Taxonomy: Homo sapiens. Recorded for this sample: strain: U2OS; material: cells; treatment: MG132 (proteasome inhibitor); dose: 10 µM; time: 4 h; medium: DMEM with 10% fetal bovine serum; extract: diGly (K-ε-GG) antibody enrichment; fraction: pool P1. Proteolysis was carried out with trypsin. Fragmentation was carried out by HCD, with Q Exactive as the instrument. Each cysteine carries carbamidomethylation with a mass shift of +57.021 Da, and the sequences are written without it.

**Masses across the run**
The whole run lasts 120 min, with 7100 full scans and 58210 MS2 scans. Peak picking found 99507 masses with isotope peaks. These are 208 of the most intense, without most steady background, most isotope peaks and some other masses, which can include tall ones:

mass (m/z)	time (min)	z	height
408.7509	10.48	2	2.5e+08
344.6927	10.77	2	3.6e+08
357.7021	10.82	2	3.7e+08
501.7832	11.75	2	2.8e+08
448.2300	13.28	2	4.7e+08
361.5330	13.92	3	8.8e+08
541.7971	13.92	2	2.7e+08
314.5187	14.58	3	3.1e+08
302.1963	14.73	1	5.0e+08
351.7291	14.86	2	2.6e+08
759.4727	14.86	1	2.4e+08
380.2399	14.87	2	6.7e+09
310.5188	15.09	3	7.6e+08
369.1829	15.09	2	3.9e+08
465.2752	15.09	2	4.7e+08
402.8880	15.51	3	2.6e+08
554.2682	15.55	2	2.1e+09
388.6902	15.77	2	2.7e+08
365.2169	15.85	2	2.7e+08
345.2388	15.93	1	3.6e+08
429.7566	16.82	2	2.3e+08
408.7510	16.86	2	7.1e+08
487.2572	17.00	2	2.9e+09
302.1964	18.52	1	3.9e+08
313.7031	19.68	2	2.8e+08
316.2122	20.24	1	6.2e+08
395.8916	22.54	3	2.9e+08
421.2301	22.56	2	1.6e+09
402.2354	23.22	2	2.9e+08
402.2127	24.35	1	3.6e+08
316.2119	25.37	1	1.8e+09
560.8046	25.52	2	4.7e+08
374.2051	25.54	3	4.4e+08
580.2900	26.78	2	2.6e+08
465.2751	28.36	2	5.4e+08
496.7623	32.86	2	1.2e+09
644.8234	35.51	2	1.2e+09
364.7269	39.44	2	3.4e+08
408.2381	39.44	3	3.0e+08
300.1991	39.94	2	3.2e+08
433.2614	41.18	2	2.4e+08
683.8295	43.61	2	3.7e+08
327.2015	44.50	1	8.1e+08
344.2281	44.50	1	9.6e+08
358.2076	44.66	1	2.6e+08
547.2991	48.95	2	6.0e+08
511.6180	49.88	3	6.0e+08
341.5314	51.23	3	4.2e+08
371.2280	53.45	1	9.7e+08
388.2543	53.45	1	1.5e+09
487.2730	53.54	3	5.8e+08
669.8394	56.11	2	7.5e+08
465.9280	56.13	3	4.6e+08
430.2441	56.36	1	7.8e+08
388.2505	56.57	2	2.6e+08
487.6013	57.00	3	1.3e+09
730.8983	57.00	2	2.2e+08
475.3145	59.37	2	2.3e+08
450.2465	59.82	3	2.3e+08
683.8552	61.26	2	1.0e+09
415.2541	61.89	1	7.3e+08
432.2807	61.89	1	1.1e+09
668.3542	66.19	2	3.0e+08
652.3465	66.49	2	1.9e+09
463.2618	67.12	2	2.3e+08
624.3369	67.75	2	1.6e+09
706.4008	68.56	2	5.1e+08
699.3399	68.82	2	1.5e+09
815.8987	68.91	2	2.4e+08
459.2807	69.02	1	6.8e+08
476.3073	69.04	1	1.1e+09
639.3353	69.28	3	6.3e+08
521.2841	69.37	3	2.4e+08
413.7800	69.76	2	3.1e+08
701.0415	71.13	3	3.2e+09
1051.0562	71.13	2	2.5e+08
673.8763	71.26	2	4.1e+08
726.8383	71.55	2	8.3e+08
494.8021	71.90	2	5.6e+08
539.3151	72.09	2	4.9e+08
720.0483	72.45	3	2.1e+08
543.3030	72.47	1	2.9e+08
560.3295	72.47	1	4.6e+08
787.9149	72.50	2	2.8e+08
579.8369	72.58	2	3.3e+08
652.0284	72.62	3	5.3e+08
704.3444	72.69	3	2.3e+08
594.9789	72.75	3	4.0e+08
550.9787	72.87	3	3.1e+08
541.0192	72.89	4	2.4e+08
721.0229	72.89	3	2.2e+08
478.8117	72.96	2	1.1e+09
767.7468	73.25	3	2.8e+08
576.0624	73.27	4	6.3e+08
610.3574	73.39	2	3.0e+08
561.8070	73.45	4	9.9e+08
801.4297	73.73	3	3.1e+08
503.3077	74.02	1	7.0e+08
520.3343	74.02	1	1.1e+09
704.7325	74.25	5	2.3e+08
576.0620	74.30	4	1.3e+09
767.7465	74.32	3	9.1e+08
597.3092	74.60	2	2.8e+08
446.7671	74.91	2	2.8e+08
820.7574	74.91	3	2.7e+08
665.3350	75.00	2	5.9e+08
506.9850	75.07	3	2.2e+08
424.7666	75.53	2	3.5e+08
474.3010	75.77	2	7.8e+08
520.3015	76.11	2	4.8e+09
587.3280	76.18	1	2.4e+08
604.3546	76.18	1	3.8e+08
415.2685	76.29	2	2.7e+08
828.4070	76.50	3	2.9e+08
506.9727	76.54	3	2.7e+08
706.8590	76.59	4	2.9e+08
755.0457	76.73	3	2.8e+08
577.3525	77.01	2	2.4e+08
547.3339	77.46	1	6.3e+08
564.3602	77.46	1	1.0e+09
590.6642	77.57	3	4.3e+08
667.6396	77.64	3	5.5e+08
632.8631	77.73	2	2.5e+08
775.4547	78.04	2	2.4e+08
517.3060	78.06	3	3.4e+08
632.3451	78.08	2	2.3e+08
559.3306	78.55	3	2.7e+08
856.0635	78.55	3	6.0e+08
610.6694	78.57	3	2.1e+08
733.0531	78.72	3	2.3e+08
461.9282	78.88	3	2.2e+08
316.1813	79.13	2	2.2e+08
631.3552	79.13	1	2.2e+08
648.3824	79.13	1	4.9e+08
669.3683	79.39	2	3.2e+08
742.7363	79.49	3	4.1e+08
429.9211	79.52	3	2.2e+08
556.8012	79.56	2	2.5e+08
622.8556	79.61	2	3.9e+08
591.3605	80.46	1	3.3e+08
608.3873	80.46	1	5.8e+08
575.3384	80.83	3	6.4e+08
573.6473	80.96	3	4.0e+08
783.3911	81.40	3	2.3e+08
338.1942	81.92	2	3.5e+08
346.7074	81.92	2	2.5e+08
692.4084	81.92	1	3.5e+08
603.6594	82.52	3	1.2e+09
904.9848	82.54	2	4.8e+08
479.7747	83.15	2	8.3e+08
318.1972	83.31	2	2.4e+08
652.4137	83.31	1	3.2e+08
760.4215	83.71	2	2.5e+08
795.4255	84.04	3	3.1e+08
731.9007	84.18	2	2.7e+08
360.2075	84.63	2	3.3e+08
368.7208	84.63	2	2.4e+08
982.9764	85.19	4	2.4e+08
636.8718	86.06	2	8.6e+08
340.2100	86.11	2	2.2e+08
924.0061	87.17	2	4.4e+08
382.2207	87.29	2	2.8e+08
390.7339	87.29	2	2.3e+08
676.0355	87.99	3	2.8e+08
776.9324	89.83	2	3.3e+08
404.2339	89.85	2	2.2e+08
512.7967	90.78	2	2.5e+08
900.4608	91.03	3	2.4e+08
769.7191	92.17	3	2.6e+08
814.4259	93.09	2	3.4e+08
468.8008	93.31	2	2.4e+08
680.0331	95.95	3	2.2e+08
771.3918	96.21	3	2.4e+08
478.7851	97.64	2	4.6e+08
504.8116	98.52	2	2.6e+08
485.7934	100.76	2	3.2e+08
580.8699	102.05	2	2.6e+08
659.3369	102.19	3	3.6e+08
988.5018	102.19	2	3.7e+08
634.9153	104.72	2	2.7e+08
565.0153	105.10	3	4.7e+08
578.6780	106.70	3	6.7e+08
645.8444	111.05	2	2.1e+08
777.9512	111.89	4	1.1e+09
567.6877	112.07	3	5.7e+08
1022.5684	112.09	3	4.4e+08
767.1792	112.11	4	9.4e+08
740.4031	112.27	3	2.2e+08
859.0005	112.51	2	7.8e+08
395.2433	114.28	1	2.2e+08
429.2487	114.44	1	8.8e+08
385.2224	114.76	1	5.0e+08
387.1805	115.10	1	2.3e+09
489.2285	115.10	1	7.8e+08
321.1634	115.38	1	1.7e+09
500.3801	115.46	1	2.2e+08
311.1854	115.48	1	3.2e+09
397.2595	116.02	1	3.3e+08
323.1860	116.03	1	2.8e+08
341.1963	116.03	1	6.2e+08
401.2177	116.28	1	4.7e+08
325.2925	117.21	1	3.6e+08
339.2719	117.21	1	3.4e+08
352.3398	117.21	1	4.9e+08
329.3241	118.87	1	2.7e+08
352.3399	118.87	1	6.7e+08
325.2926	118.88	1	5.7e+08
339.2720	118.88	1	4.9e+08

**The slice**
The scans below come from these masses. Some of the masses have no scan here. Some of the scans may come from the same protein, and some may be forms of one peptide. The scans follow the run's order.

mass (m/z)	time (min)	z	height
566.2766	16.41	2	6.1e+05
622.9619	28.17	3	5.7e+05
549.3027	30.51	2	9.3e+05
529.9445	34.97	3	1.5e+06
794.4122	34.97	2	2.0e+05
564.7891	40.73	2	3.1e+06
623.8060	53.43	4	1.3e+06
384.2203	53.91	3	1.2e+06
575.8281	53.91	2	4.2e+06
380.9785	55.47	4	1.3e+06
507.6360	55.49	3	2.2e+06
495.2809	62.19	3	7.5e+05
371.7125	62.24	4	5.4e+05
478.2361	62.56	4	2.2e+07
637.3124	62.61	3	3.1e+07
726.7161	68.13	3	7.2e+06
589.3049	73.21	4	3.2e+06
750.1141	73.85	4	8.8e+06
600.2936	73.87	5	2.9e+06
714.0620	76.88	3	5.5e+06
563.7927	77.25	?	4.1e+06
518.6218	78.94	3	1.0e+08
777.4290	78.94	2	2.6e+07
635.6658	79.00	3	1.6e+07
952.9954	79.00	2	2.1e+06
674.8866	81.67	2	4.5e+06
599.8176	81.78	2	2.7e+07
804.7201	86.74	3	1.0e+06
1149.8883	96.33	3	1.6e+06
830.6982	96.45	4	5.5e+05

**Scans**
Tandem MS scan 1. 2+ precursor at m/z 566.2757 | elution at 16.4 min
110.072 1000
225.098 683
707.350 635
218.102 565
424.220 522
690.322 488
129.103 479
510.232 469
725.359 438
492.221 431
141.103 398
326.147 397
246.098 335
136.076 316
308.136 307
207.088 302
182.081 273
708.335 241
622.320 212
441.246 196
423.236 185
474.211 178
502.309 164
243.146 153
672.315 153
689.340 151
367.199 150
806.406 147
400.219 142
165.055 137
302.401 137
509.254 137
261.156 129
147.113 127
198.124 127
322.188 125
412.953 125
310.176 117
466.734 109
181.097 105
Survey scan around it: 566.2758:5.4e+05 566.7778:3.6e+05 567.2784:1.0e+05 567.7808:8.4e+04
Possible peptides:
1. HSTPSPTK[+114.0429]Y: 99%
Source protein: RANBP2-like and GRIP domain-containing protein 5/6 (RGPD5, Q99666) (or a close relative)
Interpreted peaks: imm H = 110.07 | imm Y = 136.08 | y1 = 182.08 | b2-H2O = 207.09 | b2 = 225.10 | b3-H2O = 308.14 | b3 = 326.15 | internal PTK[+114.0429]-H2O = 423.24 | y2 = 424.22 | internal PTK[+114.0429] = 441.25 | b8-H2O²⁺ = 466.73 | b5-H2O = 492.22 | b5 = 510.23 | y4 = 622.32 | b7-H2O = 690.32 | b7 = 708.34 | y6 = 806.41

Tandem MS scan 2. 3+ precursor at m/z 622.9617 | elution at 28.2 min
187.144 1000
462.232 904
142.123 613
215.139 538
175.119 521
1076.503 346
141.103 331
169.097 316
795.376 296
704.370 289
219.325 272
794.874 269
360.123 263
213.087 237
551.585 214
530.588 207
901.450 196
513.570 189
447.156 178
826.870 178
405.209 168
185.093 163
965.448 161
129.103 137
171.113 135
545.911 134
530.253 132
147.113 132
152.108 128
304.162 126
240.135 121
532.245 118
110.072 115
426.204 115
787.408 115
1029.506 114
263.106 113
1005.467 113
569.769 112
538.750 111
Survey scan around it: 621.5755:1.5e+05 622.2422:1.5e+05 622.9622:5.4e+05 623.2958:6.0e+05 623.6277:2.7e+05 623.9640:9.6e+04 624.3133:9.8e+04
Possible peptides:
1. ITPDM[+15.9949]SLQNM[+15.9949]K[+114.0429]GTER: 99%
Source protein: RANBP2-like and GRIP domain-containing protein 5/6 (RGPD5, Q99666) (or a close relative)
Interpreted peaks: y1 = 175.12 | internal PD-CO = 185.09 | a2 = 187.14 | internal PD = 213.09 | b2 = 215.14 | y2 = 304.16 | internal PDM[+15.9949] = 360.12 | y3 = 405.21 | y6²⁺ = 426.20 | internal PDM[+15.9949]S = 447.16 | y4 = 462.23 | y13³⁺ = 551.59 | y5 = 704.37 | y6-CH4SO = 787.41 | y13-CH4SO²⁺ = 794.87 | y13-CH4SO²⁺ 13C = 795.38 | y13²⁺ = 826.87 | y7-CH4SO = 901.45 | y7 = 965.45 | y8-CH4SO = 1029.51

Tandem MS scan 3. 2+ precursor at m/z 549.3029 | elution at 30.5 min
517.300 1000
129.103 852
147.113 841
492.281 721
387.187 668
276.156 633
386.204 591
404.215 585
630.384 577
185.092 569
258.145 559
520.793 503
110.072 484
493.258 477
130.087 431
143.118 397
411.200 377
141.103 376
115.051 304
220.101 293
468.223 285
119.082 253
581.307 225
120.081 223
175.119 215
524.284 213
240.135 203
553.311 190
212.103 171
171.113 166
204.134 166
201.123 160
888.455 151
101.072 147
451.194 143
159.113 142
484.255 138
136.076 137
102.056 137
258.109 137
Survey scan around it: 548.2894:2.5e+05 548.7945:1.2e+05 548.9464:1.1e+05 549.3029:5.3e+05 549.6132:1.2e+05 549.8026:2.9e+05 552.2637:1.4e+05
Possible peptides:
1. [-17.0265]-QNK[+114.0429]LIQEK: 99%
Source protein: Kinetochore protein Spc25 (SPC25, Q9HBM1)
Interpreted peaks: imm Q = 101.07 | imm E = 102.06 | y1-H2O = 129.10 | y1-NH3 = 130.09 | y1 = 147.11 | internal QE = 258.11 | y2-H2O = 258.15 | y2 = 276.16 | y3-H2O = 386.20 | y3-NH3 = 387.19 | y3 = 404.22 | b3-NH3 = 451.19 | b3 = 468.22 | y4 = 517.30 | a4 = 553.31 | b4 = 581.31 | y5 = 630.38

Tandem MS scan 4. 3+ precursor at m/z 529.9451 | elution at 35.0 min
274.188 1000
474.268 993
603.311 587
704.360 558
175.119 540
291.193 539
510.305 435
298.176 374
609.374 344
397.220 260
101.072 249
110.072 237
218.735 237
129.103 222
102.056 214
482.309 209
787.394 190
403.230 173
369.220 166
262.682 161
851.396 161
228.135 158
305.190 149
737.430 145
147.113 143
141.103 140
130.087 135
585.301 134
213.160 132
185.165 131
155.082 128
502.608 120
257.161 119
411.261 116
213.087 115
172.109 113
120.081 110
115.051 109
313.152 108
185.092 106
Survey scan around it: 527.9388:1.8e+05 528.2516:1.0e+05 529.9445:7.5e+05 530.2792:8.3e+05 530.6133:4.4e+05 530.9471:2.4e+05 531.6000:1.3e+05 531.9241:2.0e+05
Possible peptides:
1. PGK[+114.0429]IVQM[+15.9949]TEAEVR: 99%
Source protein: Serine/threonine-protein phosphatase PP1-beta catalytic subunit (PPP1CB, P62140)
Interpreted peaks: imm Q = 101.07 | imm E = 102.06 | b2 = 155.08 | y1 = 175.12 | internal IV-CO = 185.17 | internal IV = 213.16 | internal VQ = 228.14 | y2-NH3 = 257.16 | y2 = 274.19 | b5²⁺ = 305.19 | b6²⁺ = 369.22 | b3 = 397.22 | y3 = 403.23 | y4 = 474.27 | a4 = 482.31 | b4 = 510.31 | y5-H2O = 585.30 | y5 = 603.31 | b5 = 609.37 | y6 = 704.36 | b6 = 737.43 | y7-CH4SO = 787.39 | y7 = 851.40

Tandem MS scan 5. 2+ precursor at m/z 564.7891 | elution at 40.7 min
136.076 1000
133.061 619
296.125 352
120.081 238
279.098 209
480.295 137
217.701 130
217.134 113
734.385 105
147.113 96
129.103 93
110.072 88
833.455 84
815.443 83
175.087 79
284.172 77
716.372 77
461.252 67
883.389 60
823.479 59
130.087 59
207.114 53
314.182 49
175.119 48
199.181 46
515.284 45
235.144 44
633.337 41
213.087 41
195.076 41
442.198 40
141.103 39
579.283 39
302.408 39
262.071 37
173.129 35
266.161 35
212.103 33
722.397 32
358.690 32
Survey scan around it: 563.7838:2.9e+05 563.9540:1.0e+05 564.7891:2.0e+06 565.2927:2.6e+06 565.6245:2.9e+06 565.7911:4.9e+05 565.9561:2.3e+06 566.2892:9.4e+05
Possible peptides:
1. K[+114.0429]AFTATVYN: 99%
Source protein: Kinetochore protein Spc25 (SPC25, Q9HBM1)
Interpreted peaks: imm F = 120.08 | y1 = 133.06 | imm Y = 136.08 | y2-NH3 = 279.10 | y2 = 296.13 | b2 = 314.18 | b6-H2O²⁺ = 358.69 | b3 = 461.25 | b5 = 633.34 | b6-H2O = 716.37 | b6 = 734.39 | b7-H2O = 815.44 | b7 = 833.46

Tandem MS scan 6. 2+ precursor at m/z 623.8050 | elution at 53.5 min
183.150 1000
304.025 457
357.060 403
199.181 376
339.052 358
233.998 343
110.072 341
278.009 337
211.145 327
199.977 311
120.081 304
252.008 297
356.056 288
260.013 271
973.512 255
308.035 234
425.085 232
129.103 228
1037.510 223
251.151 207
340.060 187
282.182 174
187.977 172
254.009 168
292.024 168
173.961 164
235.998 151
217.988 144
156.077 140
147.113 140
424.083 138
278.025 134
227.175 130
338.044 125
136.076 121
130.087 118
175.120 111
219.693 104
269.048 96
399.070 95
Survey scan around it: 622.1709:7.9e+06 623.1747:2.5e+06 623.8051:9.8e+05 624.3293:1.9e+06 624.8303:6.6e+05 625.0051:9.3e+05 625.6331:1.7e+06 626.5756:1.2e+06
Possible peptides: no reliable match

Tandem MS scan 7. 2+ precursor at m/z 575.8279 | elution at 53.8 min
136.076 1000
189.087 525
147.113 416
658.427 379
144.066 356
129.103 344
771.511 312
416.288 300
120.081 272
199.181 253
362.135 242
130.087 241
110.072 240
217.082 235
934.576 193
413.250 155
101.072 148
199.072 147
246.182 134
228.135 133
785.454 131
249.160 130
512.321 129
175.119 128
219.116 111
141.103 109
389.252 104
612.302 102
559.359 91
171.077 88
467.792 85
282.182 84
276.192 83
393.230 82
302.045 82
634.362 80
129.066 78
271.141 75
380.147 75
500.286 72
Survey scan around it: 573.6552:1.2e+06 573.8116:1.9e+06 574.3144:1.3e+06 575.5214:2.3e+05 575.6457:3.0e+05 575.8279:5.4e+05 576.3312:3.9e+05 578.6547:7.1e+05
Possible peptides:
1. DTYLK[+114.0429]GLVK: 99%
Source protein: Extended synaptotagmin-2 (ESYT2, A0FGR8)
Interpreted peaks: y1-H2O = 129.10 | y1-NH3 = 130.09 | imm Y = 136.08 | y1 = 147.11 | a2 = 189.09 | b2-H2O = 199.07 | b2 = 217.08 | y2 = 246.18 | b3-H2O = 362.14 | b3 = 380.15 | internal LK[+114.0429]G = 413.25 | y4 = 416.29 | y7²⁺ = 467.79 | internal K[+114.0429]GLV = 512.32 | y5 = 658.43 | y6 = 771.51 | y7 = 934.58

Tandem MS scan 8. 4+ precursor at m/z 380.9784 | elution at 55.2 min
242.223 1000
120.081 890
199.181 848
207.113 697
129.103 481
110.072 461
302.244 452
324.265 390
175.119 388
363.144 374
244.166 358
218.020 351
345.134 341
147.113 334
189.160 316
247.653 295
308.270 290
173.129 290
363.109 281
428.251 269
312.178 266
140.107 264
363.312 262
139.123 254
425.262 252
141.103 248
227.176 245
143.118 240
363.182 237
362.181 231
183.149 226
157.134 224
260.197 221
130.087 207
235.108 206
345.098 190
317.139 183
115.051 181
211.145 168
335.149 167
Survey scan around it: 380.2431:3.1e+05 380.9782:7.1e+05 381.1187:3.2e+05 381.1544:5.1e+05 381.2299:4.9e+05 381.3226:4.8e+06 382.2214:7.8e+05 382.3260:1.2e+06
Possible peptides:
1. LLLASK[+114.0429]EQVLHR: 90%
Source protein: E3 ubiquitin-protein ligase RNF10 (RNF10, Q8N5U6)
Interpreted peaks: imm H = 110.07 | y1 = 175.12 | a2 = 199.18 | b2 = 227.18 | y2 = 312.18 | y3 = 425.26

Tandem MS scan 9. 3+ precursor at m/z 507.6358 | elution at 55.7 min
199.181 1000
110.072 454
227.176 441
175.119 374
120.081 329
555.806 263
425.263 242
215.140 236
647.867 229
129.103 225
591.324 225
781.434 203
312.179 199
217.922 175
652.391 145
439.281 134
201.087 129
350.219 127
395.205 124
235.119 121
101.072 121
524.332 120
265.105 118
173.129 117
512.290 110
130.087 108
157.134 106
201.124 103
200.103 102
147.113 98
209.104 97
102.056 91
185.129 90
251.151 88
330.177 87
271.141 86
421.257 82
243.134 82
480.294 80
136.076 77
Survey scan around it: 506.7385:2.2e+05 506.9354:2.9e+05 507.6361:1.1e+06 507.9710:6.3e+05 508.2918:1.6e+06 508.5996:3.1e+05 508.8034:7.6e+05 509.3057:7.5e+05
Same neutral mass as scan 8, at another charge and at about the same time. Shared peaks include that scan's b2, y1, y2 and y3.
Possible peptides:
1. LLLASK[+114.0429]EQVLHR: 99%
Source protein: E3 ubiquitin-protein ligase RNF10 (RNF10, Q8N5U6)
Interpreted peaks: imm Q = 101.07 | imm E = 102.06 | imm H = 110.07 | internal LA-CO = 157.13 | y1 = 175.12 | internal LA = 185.13 | a2 = 199.18 | b2 = 227.18 | internal LH = 251.15 | y2 = 312.18 | internal SK[+114.0429] = 330.18 | internal VLH = 350.22 | y3 = 425.26 | y7²⁺ = 512.29 | y4 = 524.33 | y8²⁺ = 555.81 | y9²⁺ = 591.32 | y10²⁺ = 647.87 | y5 = 652.39 | y6 = 781.43

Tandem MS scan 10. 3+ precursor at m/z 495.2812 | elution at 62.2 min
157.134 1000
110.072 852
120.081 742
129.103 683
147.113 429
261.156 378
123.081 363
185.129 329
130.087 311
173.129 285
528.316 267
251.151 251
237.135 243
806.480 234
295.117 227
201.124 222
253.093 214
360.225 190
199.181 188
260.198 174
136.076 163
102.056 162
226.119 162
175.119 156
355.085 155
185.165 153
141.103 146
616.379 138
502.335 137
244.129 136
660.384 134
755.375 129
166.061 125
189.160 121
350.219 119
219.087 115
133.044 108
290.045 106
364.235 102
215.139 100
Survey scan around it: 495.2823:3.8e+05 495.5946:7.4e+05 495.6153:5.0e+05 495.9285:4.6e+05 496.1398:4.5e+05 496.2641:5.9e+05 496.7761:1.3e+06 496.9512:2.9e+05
Possible peptides:
1. ILHDFELNK[+114.0429]LK: 99%
Source protein: Anoctamin-5 (ANO5, Q75V66)
Interpreted peaks: imm E = 102.06 | imm H = 110.07 | imm F = 120.08 | y1-H2O = 129.10 | y1-NH3 = 130.09 | y1 = 147.11 | a2 = 199.18 | y2 = 260.20 | b3 = 364.24 | y3 = 502.34 | y4 = 616.38 | b6 = 755.38

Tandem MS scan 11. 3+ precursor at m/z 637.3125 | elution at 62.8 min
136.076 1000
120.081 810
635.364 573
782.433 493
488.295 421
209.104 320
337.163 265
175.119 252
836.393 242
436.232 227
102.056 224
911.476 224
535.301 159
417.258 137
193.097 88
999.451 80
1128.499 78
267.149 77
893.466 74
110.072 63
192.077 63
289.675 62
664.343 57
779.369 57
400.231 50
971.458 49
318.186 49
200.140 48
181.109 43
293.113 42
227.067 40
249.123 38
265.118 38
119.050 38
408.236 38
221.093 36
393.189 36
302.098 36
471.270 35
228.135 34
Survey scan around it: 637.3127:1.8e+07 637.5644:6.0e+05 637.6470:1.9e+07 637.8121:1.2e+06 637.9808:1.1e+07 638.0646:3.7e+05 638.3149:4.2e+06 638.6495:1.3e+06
Possible peptides:
1. AHQVVEDGYEFFAK[+114.0429]R: 99%
Source protein: Serine/threonine-protein phosphatase PP1-beta catalytic subunit (PPP1CB, P62140) (or a close relative)
Interpreted peaks: imm E = 102.06 | imm H = 110.07 | imm F = 120.08 | imm Y = 136.08 | y1 = 175.12 | a2 = 181.11 | internal GY-CO = 193.10 | internal QV-CO = 200.14 | b2 = 209.10 | internal GY = 221.09 | internal QV = 228.14 | internal YE-CO = 265.12 | internal YE = 293.11 | internal EDG = 302.10 | y4²⁺ = 318.19 | b3 = 337.16 | y2-NH3 = 400.23 | a4 = 408.24 | y2 = 417.26 | b4 = 436.23 | y3-NH3 = 471.27 | y3 = 488.30 | b5 = 535.30 | y4 = 635.36 | b6 = 664.34 | b7 = 779.37 | y5 = 782.43 | b8 = 836.39 | y6-H2O = 893.47 | y6 = 911.48 | a9 = 971.46 | b9 = 999.45 | b10 = 1128.50

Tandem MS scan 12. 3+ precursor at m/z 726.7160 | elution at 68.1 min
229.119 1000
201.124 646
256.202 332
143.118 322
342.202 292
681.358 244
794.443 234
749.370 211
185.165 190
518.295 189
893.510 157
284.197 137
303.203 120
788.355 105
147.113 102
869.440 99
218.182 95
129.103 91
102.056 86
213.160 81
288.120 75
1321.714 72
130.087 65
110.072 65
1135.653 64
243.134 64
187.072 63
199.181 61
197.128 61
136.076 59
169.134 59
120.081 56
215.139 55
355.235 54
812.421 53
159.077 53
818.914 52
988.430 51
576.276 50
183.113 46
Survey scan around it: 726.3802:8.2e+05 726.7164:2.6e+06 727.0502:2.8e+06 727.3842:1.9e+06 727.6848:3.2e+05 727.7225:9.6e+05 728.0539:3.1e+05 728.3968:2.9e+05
Possible peptides:
1. VELVTGEEGEK[+114.0429]VLYSQGVK: 99%
Source protein: RANBP2-like and GRIP domain-containing protein 5/6 (RGPD5, Q99666) (or a close relative)
Interpreted peaks: imm E = 102.06 | y1-H2O = 129.10 | y1-NH3 = 130.09 | imm Y = 136.08 | y1 = 147.11 | internal TG = 159.08 | internal LV-CO = 185.17 | internal GE = 187.07 | a2 = 201.12 | internal LV = 213.16 | internal EL-CO = 215.14 | b2 = 229.12 | internal EL = 243.13 | internal TGE = 288.12 | y3 = 303.20 | b3 = 342.20 | y5 = 518.30 | y6 = 681.36 | y7 = 794.44 | y14²⁺ = 818.91 | y15²⁺ = 869.44 | y8 = 893.51 | y9 = 1135.65 | y11 = 1321.71

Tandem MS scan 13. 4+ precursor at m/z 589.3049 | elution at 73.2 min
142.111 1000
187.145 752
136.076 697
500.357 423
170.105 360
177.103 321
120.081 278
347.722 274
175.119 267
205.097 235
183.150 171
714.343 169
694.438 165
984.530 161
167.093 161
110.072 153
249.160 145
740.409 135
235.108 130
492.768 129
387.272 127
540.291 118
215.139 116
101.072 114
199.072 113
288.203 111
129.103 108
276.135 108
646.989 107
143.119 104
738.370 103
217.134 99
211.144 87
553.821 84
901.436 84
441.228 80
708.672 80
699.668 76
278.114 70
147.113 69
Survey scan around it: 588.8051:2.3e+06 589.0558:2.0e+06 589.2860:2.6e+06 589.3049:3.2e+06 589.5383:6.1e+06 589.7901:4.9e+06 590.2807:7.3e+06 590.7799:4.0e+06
Possible peptides:
1. ESVPLDDQEK[+114.0429]LPFTVVHER picked at isotope +2: 90%
Source protein: GPI-anchor transamidase component PIGS (PIGS, Q96S52)
Interpreted peaks: imm Q = 101.07 | imm H = 110.07 | imm F = 120.08 | y1 = 175.12 | b2-H2O = 199.07 | y8²⁺ = 492.77 | y4 = 540.29 | y6 = 740.41 | y8 = 984.53

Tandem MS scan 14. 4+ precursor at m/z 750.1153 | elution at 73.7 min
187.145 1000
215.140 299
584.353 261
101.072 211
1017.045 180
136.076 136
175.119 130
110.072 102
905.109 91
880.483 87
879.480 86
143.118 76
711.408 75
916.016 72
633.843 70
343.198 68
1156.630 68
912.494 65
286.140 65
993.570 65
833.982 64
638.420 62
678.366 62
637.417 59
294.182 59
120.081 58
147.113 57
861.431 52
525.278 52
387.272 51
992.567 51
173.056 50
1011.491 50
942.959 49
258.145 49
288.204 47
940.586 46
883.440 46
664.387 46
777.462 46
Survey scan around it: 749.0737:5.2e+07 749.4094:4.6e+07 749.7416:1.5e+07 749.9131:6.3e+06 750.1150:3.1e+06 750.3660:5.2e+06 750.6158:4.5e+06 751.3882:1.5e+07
Possible peptides:
1. DGLTDM[+15.9949]TLLHYACK[+114.0429]AGAHGVGDPAAAVR: 90%
Source protein: CAP-Gly domain-containing linker protein 3 (CLIP3, Q96DZ5)
Interpreted peaks: imm H = 110.07 | imm Y = 136.08 | b2 = 173.06 | y1 = 175.12 | a3 = 258.15 | b3 = 286.14 | y11²⁺ = 525.28 | y6 = 584.35 | y17²⁺ = 861.43 | y10 = 912.49 | y18²⁺ = 942.96 | y19²⁺ = 1011.49

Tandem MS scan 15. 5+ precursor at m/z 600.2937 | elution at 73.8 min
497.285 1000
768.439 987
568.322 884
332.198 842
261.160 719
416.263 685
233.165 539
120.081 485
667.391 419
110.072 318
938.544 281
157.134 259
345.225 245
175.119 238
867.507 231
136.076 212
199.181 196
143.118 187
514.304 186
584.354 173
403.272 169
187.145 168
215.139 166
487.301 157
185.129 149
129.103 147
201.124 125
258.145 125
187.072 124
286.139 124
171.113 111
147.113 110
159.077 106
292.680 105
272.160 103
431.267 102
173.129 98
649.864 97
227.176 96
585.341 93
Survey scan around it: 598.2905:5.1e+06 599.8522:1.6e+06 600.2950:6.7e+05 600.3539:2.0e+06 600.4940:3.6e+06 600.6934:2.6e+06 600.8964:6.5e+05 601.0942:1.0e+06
Same neutral mass as scan 14, in a different charge state and at about the same time. Recurring here: that scan's b3, y1 and y6.
Possible peptides:
1. DGLTDM[+15.9949]TLLHYACK[+114.0429]AGAHGVGDPAAAVR: 60%
Source protein: CAP-Gly domain-containing linker protein 3 (CLIP3, Q96DZ5), if the peptide is right
Interpreted peaks: imm H = 110.07 | imm Y = 136.08 | y1 = 175.12 | a3 = 258.15 | internal GLT = 272.16 | b3 = 286.14 | y6²⁺ = 292.68 | y3 = 345.23 | y4 = 416.26 | y5 = 487.30 | y6 = 584.35

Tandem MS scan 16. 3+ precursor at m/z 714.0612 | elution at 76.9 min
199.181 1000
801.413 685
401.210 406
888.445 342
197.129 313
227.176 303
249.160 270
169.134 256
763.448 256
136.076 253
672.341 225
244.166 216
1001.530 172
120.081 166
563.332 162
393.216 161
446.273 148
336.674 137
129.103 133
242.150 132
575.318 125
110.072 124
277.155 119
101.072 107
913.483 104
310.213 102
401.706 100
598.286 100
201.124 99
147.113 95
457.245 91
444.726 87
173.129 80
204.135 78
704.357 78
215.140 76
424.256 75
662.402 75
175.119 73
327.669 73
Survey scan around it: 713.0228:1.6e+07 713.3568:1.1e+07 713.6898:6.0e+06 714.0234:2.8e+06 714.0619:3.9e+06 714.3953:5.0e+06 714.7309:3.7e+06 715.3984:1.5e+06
Possible peptides:
1. LLPVINTM[+15.9949]LQLSPEEK[+114.0429]GK: 99%
Source protein: RANBP2-like and GRIP domain-containing protein 5/6 (RGPD5, Q99666) (or a close relative)
Interpreted peaks: imm Q = 101.07 | y1-H2O = 129.10 | y1 = 147.11 | internal PV-CO = 169.13 | internal LS-CO = 173.13 | internal PV = 197.13 | a2 = 199.18 | internal LS = 201.12 | y2 = 204.14 | b2 = 227.18 | internal LQ = 242.15 | internal LPV = 310.21 | y6²⁺ = 401.21 | internal PVIN = 424.26 | y7²⁺ = 444.73 | y3 = 446.27 | y4 = 575.32 | internal PEEK[+114.0429] = 598.29 | internal PVINTM[+15.9949] = 672.34 | y5 = 704.36 | y6 = 801.41 | y7 = 888.45 | y8 = 1001.53

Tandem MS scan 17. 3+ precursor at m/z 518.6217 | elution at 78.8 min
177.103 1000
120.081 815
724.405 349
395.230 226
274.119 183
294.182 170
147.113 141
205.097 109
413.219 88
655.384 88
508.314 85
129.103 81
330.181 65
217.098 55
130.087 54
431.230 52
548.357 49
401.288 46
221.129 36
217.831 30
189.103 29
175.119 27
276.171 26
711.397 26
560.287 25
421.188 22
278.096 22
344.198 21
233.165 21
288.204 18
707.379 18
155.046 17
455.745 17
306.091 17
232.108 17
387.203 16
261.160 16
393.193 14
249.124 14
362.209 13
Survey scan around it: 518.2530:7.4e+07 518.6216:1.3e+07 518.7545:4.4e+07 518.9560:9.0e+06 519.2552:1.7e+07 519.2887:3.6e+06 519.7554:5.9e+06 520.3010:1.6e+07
Possible peptides:
1. IK[+114.0429]YPENFFLLR: 90%
Source protein: Serine/threonine-protein phosphatase PP1-beta catalytic subunit (PPP1CB, P62140) (or a close relative)
Interpreted peaks: imm F = 120.08 | y1 = 175.12 | y2 = 288.20 | y3 = 401.29 | y4 = 548.36

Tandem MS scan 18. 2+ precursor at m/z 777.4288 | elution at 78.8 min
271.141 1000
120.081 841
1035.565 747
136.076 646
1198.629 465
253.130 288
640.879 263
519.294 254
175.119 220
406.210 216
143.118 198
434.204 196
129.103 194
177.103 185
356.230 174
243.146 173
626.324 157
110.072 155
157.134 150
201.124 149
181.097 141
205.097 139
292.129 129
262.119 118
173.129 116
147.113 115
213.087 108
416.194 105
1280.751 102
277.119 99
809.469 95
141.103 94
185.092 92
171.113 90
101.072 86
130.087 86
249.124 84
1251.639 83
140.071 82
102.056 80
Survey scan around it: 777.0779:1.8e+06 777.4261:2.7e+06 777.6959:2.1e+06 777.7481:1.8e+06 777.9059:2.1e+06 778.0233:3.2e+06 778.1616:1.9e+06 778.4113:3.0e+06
Possible peptides:
1. IK[+114.0429]YPENFFLLR: 90%
Source protein: Serine/threonine-protein phosphatase PP1-beta catalytic subunit (PPP1CB, P62140) (or a close relative)
Interpreted peaks: imm E = 102.06 | imm F = 120.08 | imm Y = 136.08 | y1 = 175.12 | b2 = 356.23 | b3 = 519.29 | y6 = 809.47 | y8 = 1035.57 | y9 = 1198.63

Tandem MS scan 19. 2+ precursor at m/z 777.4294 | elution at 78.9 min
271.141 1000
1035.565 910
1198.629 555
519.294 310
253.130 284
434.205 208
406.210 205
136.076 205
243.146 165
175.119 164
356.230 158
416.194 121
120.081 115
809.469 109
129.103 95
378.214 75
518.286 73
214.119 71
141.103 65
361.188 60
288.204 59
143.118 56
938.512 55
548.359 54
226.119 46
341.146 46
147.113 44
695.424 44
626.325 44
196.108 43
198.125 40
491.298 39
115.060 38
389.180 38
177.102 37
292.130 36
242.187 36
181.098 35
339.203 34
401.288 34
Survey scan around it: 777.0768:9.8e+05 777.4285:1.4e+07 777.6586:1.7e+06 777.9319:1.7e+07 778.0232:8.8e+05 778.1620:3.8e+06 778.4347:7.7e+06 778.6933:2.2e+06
Same neutral mass as scan 17, in a different charge state and at about the same time. The peaks in common include that scan's y1, y2, y3 and y4.
Possible peptides:
1. IK[+114.0429]YPENFFLLR: 99%
Source protein: Serine/threonine-protein phosphatase PP1-beta catalytic subunit (PPP1CB, P62140) (or a close relative)
Interpreted peaks: imm F = 120.08 | imm Y = 136.08 | y1 = 175.12 | y2 = 288.20 | b2-NH3 = 339.20 | internal PEN = 341.15 | b2 = 356.23 | internal K[+114.0429]Y-CO = 378.21 | y3 = 401.29 | internal K[+114.0429]Y = 406.21 | a3 = 491.30 | y8²⁺ = 518.29 | b3 = 519.29 | y4 = 548.36 | y5 = 695.42 | y6 = 809.47 | y7 = 938.51 | y8 = 1035.57 | y9 = 1198.63

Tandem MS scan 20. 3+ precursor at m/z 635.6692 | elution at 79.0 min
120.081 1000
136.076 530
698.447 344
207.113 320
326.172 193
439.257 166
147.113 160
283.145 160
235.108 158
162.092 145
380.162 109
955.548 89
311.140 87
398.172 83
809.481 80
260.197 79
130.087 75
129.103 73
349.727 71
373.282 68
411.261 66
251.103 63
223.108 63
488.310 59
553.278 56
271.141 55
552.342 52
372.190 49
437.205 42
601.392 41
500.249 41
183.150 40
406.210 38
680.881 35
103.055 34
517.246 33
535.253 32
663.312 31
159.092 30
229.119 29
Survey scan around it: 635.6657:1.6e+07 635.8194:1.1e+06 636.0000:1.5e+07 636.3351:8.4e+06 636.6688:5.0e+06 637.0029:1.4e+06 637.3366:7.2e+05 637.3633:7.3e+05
Possible peptides:
1. FSYFYK[+114.0429]EQPLDLIK: 90%
Source protein: Anoctamin-5 (ANO5, Q75V66)
Interpreted peaks: imm F = 120.08 | y1-H2O = 129.10 | y1-NH3 = 130.09 | imm Y = 136.08 | y1 = 147.11 | a2 = 207.11 | internal SY-CO = 223.11 | internal LD = 229.12 | b2 = 235.11 | internal SY = 251.10 | y2 = 260.20 | internal YF-CO = 283.15 | internal YF = 311.14 | internal PLD = 326.17 | y6²⁺ = 349.73 | internal K[+114.0429]E = 372.19 | y3 = 373.28 | b3-H2O = 380.16 | b3 = 398.17 | internal YK[+114.0429] = 406.21 | internal PLDL = 439.26 | y4 = 488.31 | internal K[+114.0429]EQ = 500.25 | internal YK[+114.0429]E = 535.25 | internal PLDLI = 552.34 | internal FYK[+114.0429] = 553.28 | y5 = 601.39 | internal YK[+114.0429]EQ = 663.31 | y10²⁺ = 680.88 | y6 = 698.45 | y7-NH3 = 809.48 | y8 = 955.55

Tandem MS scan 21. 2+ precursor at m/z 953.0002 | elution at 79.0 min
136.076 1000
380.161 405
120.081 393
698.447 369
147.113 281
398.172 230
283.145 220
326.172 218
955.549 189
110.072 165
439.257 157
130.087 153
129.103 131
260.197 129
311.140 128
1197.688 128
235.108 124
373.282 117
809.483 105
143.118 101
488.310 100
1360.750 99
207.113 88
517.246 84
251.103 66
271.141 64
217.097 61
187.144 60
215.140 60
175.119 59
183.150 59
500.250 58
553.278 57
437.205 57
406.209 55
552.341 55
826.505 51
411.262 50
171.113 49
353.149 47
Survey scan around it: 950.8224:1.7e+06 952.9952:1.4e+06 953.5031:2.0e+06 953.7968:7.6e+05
The same neutral mass as scan 20, at another charge and at about the same time. Recurring here: that scan's b2, b3, y1, y2, y3, y4, y6 and y8.
Possible peptides:
1. FSYFYK[+114.0429]EQPLDLIK: 90%
Source protein: Anoctamin-5 (ANO5, Q75V66)
Interpreted peaks: imm F = 120.08 | y1-H2O = 129.10 | y1-NH3 = 130.09 | imm Y = 136.08 | y1 = 147.11 | a2 = 207.11 | b2-H2O = 217.10 | b2 = 235.11 | internal SY = 251.10 | y2 = 260.20 | internal YF-CO = 283.15 | internal YF = 311.14 | internal PLD = 326.17 | y3 = 373.28 | b3-H2O = 380.16 | b3 = 398.17 | internal YK[+114.0429] = 406.21 | internal PLDL = 439.26 | y4 = 488.31 | internal K[+114.0429]EQ = 500.25 | internal PLDLI = 552.34 | internal FYK[+114.0429] = 553.28 | y6 = 698.45 | y7-NH3 = 809.48 | y7 = 826.51 | y8 = 955.55 | y9 = 1197.69 | y10 = 1360.75

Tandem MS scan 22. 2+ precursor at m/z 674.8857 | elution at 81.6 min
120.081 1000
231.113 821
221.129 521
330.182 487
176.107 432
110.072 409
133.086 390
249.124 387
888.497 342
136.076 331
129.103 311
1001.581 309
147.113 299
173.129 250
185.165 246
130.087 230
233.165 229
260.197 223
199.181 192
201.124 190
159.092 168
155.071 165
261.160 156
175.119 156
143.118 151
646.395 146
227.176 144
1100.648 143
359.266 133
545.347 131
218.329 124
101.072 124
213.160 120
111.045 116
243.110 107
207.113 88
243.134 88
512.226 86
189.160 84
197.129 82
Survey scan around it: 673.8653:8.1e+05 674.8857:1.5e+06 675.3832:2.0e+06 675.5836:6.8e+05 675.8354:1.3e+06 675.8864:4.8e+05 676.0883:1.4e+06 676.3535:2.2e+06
Possible peptides:
1. FTVLNQTWVLK: 99%
Source protein: Zinc finger TRAF-type-containing protein 1 (ZFTRAF1, P0DTL6)
Interpreted peaks: imm Q = 101.07 | imm F = 120.08 | y1-H2O = 129.10 | y1-NH3 = 130.09 | y1 = 147.11 | imm W = 159.09 | internal TV-CO = 173.13 | internal VL-CO = 185.17 | internal TV = 201.12 | internal VL = 213.16 | a2 = 221.13 | b2-H2O = 231.11 | internal NQ = 243.11 | b2 = 249.12 | y2 = 260.20 | b3-H2O = 330.18 | y3 = 359.27 | y4 = 545.35 | y5 = 646.40 | y7 = 888.50 | y8 = 1001.58 | y9 = 1100.65

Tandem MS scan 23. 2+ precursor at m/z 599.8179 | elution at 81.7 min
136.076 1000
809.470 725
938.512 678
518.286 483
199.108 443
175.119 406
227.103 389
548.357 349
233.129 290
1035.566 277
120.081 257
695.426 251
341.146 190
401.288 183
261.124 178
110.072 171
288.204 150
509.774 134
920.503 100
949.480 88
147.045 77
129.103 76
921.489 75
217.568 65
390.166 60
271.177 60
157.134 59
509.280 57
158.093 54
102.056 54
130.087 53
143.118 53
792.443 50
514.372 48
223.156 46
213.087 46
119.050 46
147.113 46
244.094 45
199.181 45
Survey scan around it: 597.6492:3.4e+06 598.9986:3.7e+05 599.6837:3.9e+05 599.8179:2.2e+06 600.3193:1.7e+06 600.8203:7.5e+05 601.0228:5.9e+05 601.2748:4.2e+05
Relative to scan 18, this peptide measures about 355.22 Da lighter. Recurring here: scan 18's y1, y6 and y8.
Possible peptides:
1. YPENFFLLR: 99%
Source protein: Serine/threonine-protein phosphatase PP1-beta catalytic subunit (PPP1CB, P62140) (or a close relative)
Interpreted peaks: imm E = 102.06 | imm F = 120.08 | imm Y = 136.08 | y1-NH3 = 158.09 | y1 = 175.12 | internal PE-CO = 199.11 | internal PE = 227.10 | a2 = 233.13 | internal EN = 244.09 | b2 = 261.12 | y2-NH3 = 271.18 | y2 = 288.20 | internal PEN = 341.15 | b3 = 390.17 | y3 = 401.29 | y8-H2O²⁺ = 509.28 | y8-NH3²⁺ = 509.77 | y8²⁺ = 518.29 | y4 = 548.36 | y5 = 695.43 | y6-NH3 = 792.44 | y6 = 809.47 | y7-H2O = 920.50 | y7-NH3 = 921.49 | y7 = 938.51 | y8 = 1035.57

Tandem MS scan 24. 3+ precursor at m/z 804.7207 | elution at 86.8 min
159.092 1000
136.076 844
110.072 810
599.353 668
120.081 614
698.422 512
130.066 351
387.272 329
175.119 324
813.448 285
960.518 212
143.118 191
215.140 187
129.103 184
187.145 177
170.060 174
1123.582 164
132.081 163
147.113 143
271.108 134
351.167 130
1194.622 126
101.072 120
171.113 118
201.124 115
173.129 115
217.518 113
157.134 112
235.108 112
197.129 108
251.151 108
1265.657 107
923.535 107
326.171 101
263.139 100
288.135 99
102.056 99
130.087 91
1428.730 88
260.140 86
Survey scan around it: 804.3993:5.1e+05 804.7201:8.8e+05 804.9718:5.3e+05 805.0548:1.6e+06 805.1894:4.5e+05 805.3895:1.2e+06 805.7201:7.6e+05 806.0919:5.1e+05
Possible peptides:
1. WTNM[+15.9949]NALHYAAYFDVPDLVR: 99%
Source protein: CAP-Gly domain-containing linker protein 3 (CLIP3, Q96DZ5)
Interpreted peaks: imm H = 110.07 | imm F = 120.08 | imm Y = 136.08 | imm W = 159.09 | y1 = 175.12 | internal VP = 197.13 | internal YA = 235.11 | internal LH = 251.15 | a2 = 260.14 | b2 = 288.14 | internal PDL = 326.17 | y3 = 387.27 | y5 = 599.35 | y6 = 698.42 | y7 = 813.45 | y8 = 960.52 | y9 = 1123.58 | y10 = 1194.62 | y11 = 1265.66 | y12 = 1428.73

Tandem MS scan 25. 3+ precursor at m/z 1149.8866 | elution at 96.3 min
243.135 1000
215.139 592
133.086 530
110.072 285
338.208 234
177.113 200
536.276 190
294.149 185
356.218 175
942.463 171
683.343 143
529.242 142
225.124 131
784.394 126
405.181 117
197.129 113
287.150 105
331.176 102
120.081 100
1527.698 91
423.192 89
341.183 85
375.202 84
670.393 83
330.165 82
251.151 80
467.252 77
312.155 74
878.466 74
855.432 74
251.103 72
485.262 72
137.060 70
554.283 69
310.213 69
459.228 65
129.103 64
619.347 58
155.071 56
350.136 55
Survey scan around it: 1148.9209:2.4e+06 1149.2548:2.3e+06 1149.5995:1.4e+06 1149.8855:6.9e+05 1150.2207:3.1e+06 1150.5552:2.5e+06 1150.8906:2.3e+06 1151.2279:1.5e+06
Possible peptides:
1. ELLESFDSALQSAK[+114.0429]SSLGGNDELSATFLEM[+15.9949]K: 90%
Source protein: RANBP2-like and GRIP domain-containing protein 5/6 (RGPD5, Q99666) (or a close relative)
Interpreted peaks: imm F = 120.08 | y1-H2O = 129.10 | a2 = 215.14 | b2-H2O = 225.12 | b2 = 243.14 | y2 = 294.15 | internal LES-H2O = 312.16 | internal LES = 330.17 | b3-H2O = 338.21 | internal SFD = 350.14 | b3 = 356.22 | y3-H2O = 405.18 | y3 = 423.19 | b4-H2O = 467.25 | b4 = 485.26 | y4 = 536.28 | b5-H2O = 554.28 | y5-CH4SO = 619.35 | y5 = 683.34 | y6 = 784.39 | y7 = 855.43 | y8-CH4SO = 878.47 | y8 = 942.46 | y14 = 1527.70

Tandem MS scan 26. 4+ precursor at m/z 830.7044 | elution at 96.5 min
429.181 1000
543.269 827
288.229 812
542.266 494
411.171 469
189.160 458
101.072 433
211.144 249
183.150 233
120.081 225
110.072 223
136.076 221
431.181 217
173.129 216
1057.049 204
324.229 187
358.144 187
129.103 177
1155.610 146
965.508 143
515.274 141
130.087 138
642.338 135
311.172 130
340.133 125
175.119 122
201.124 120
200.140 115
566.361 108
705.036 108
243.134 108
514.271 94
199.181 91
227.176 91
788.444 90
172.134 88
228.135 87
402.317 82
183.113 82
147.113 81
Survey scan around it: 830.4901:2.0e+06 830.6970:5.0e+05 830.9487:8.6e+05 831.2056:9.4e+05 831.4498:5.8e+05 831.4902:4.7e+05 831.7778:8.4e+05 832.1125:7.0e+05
Possible peptides:
1. LSQPILLELEAPLK[+114.0429]ICGDIHGQYTDLLR: 60%
Source protein: Serine/threonine-protein phosphatase PP1-beta catalytic subunit (PPP1CB, P62140), if the peptide is right
Interpreted peaks: imm Q = 101.07 | imm H = 110.07 | imm Y = 136.08 | a2 = 173.13 | y1 = 175.12 | b2-H2O = 183.11 | b2 = 201.12 | b3-H2O = 311.17 | internal PIL = 324.23 | y9-NH3²⁺ = 543.27 | y17³⁺ = 705.04 | y8 = 965.51 | y17²⁺ = 1057.05

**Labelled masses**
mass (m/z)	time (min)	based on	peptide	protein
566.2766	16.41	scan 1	HSTPSPTK[+114.0429]Y	RGPD5 (or a close relative)
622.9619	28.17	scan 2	ITPDM[+15.9949]SLQNM[+15.9949]K[+114.0429]GTER	RGPD5 (or a close relative)
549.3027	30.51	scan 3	[-17.0265]-QNK[+114.0429]LIQEK	SPC25
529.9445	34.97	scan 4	PGK[+114.0429]IVQM[+15.9949]TEAEVR	PPP1CB
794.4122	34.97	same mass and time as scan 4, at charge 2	PGK[+114.0429]IVQM[+15.9949]TEAEVR	PPP1CB
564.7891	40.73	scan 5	K[+114.0429]AFTATVYN	SPC25
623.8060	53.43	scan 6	not assigned	-
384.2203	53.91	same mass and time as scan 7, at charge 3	DTYLK[+114.0429]GLVK	ESYT2
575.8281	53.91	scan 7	DTYLK[+114.0429]GLVK	ESYT2
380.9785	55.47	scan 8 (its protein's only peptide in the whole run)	LLLASK[+114.0429]EQVLHR	RNF10 (rests on one peptide)
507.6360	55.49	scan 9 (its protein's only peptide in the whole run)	LLLASK[+114.0429]EQVLHR	RNF10 (rests on one peptide)
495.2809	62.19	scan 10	ILHDFELNK[+114.0429]LK	ANO5
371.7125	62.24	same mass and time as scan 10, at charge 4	ILHDFELNK[+114.0429]LK	ANO5
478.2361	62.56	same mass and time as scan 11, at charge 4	AHQVVEDGYEFFAK[+114.0429]R	PPP1CB (or a close relative)
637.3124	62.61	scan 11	AHQVVEDGYEFFAK[+114.0429]R	PPP1CB (or a close relative)
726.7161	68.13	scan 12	VELVTGEEGEK[+114.0429]VLYSQGVK	RGPD5 (or a close relative)
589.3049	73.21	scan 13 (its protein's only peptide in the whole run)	ESVPLDDQEK[+114.0429]LPFTVVHER picked at isotope +2	PIGS (rests on one peptide)
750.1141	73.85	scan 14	DGLTDM[+15.9949]TLLHYACK[+114.0429]AGAHGVGDPAAAVR	CLIP3
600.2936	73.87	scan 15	DGLTDM[+15.9949]TLLHYACK[+114.0429]AGAHGVGDPAAAVR (uncertain)	CLIP3, if the peptide is right
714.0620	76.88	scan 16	LLPVINTM[+15.9949]LQLSPEEK[+114.0429]GK	RGPD5 (or a close relative)
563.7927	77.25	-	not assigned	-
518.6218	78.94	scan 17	IK[+114.0429]YPENFFLLR	PPP1CB (or a close relative)
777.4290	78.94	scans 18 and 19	IK[+114.0429]YPENFFLLR	PPP1CB (or a close relative)
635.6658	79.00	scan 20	FSYFYK[+114.0429]EQPLDLIK	ANO5
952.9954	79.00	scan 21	FSYFYK[+114.0429]EQPLDLIK	ANO5
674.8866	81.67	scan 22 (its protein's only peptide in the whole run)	FTVLNQTWVLK	ZFTRAF1 (rests on one peptide)
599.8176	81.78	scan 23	YPENFFLLR	PPP1CB (or a close relative)
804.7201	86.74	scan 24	WTNM[+15.9949]NALHYAAYFDVPDLVR	CLIP3
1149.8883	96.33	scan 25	ELLESFDSALQSAK[+114.0429]SSLGGNDELSATFLEM[+15.9949]K	RGPD5 (or a close relative)
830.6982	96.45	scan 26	LSQPILLELEAPLK[+114.0429]ICGDIHGQYTDLLR (uncertain)	PPP1CB, if the peptide is right

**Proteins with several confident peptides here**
- Scans 1, 2, 12, 16 and 25: 5 peptides of RANBP2-like and GRIP domain-containing protein 5/6 (RGPD5, Q99666). These scans cover residues 257-287, 777-785, 1047-1065, 1410-1424 and 1731-1748 of its 1765 residues. Each could also come from a close relative.
- Scans 3 and 5: 2 peptides of Kinetochore protein Spc25 (SPC25, Q9HBM1). These scans cover residues 71-78 and 216-224 of its 224 residues.
- Scans 4, 11, 17, 18, 19 and 23: 4 peptides of Serine/threonine-protein phosphatase PP1-beta catalytic subunit (PPP1CB, P62140). These scans cover residues 23-35, 111-121 and 246-260 of its 327 residues. 3 of the peptides could also come from a close relative. Scan 26 may belong here too.
- Scans 10, 20 and 21: 2 peptides of Anoctamin-5 (ANO5, Q75V66). These scans cover residues 280-293 and 875-885 of its 913 residues.
- Scans 14 and 24: 2 peptides of CAP-Gly domain-containing linker protein 3 (CLIP3, Q96DZ5). These scans cover residues 114-141 and 159-178 of its 547 residues. Scan 15 may belong here too.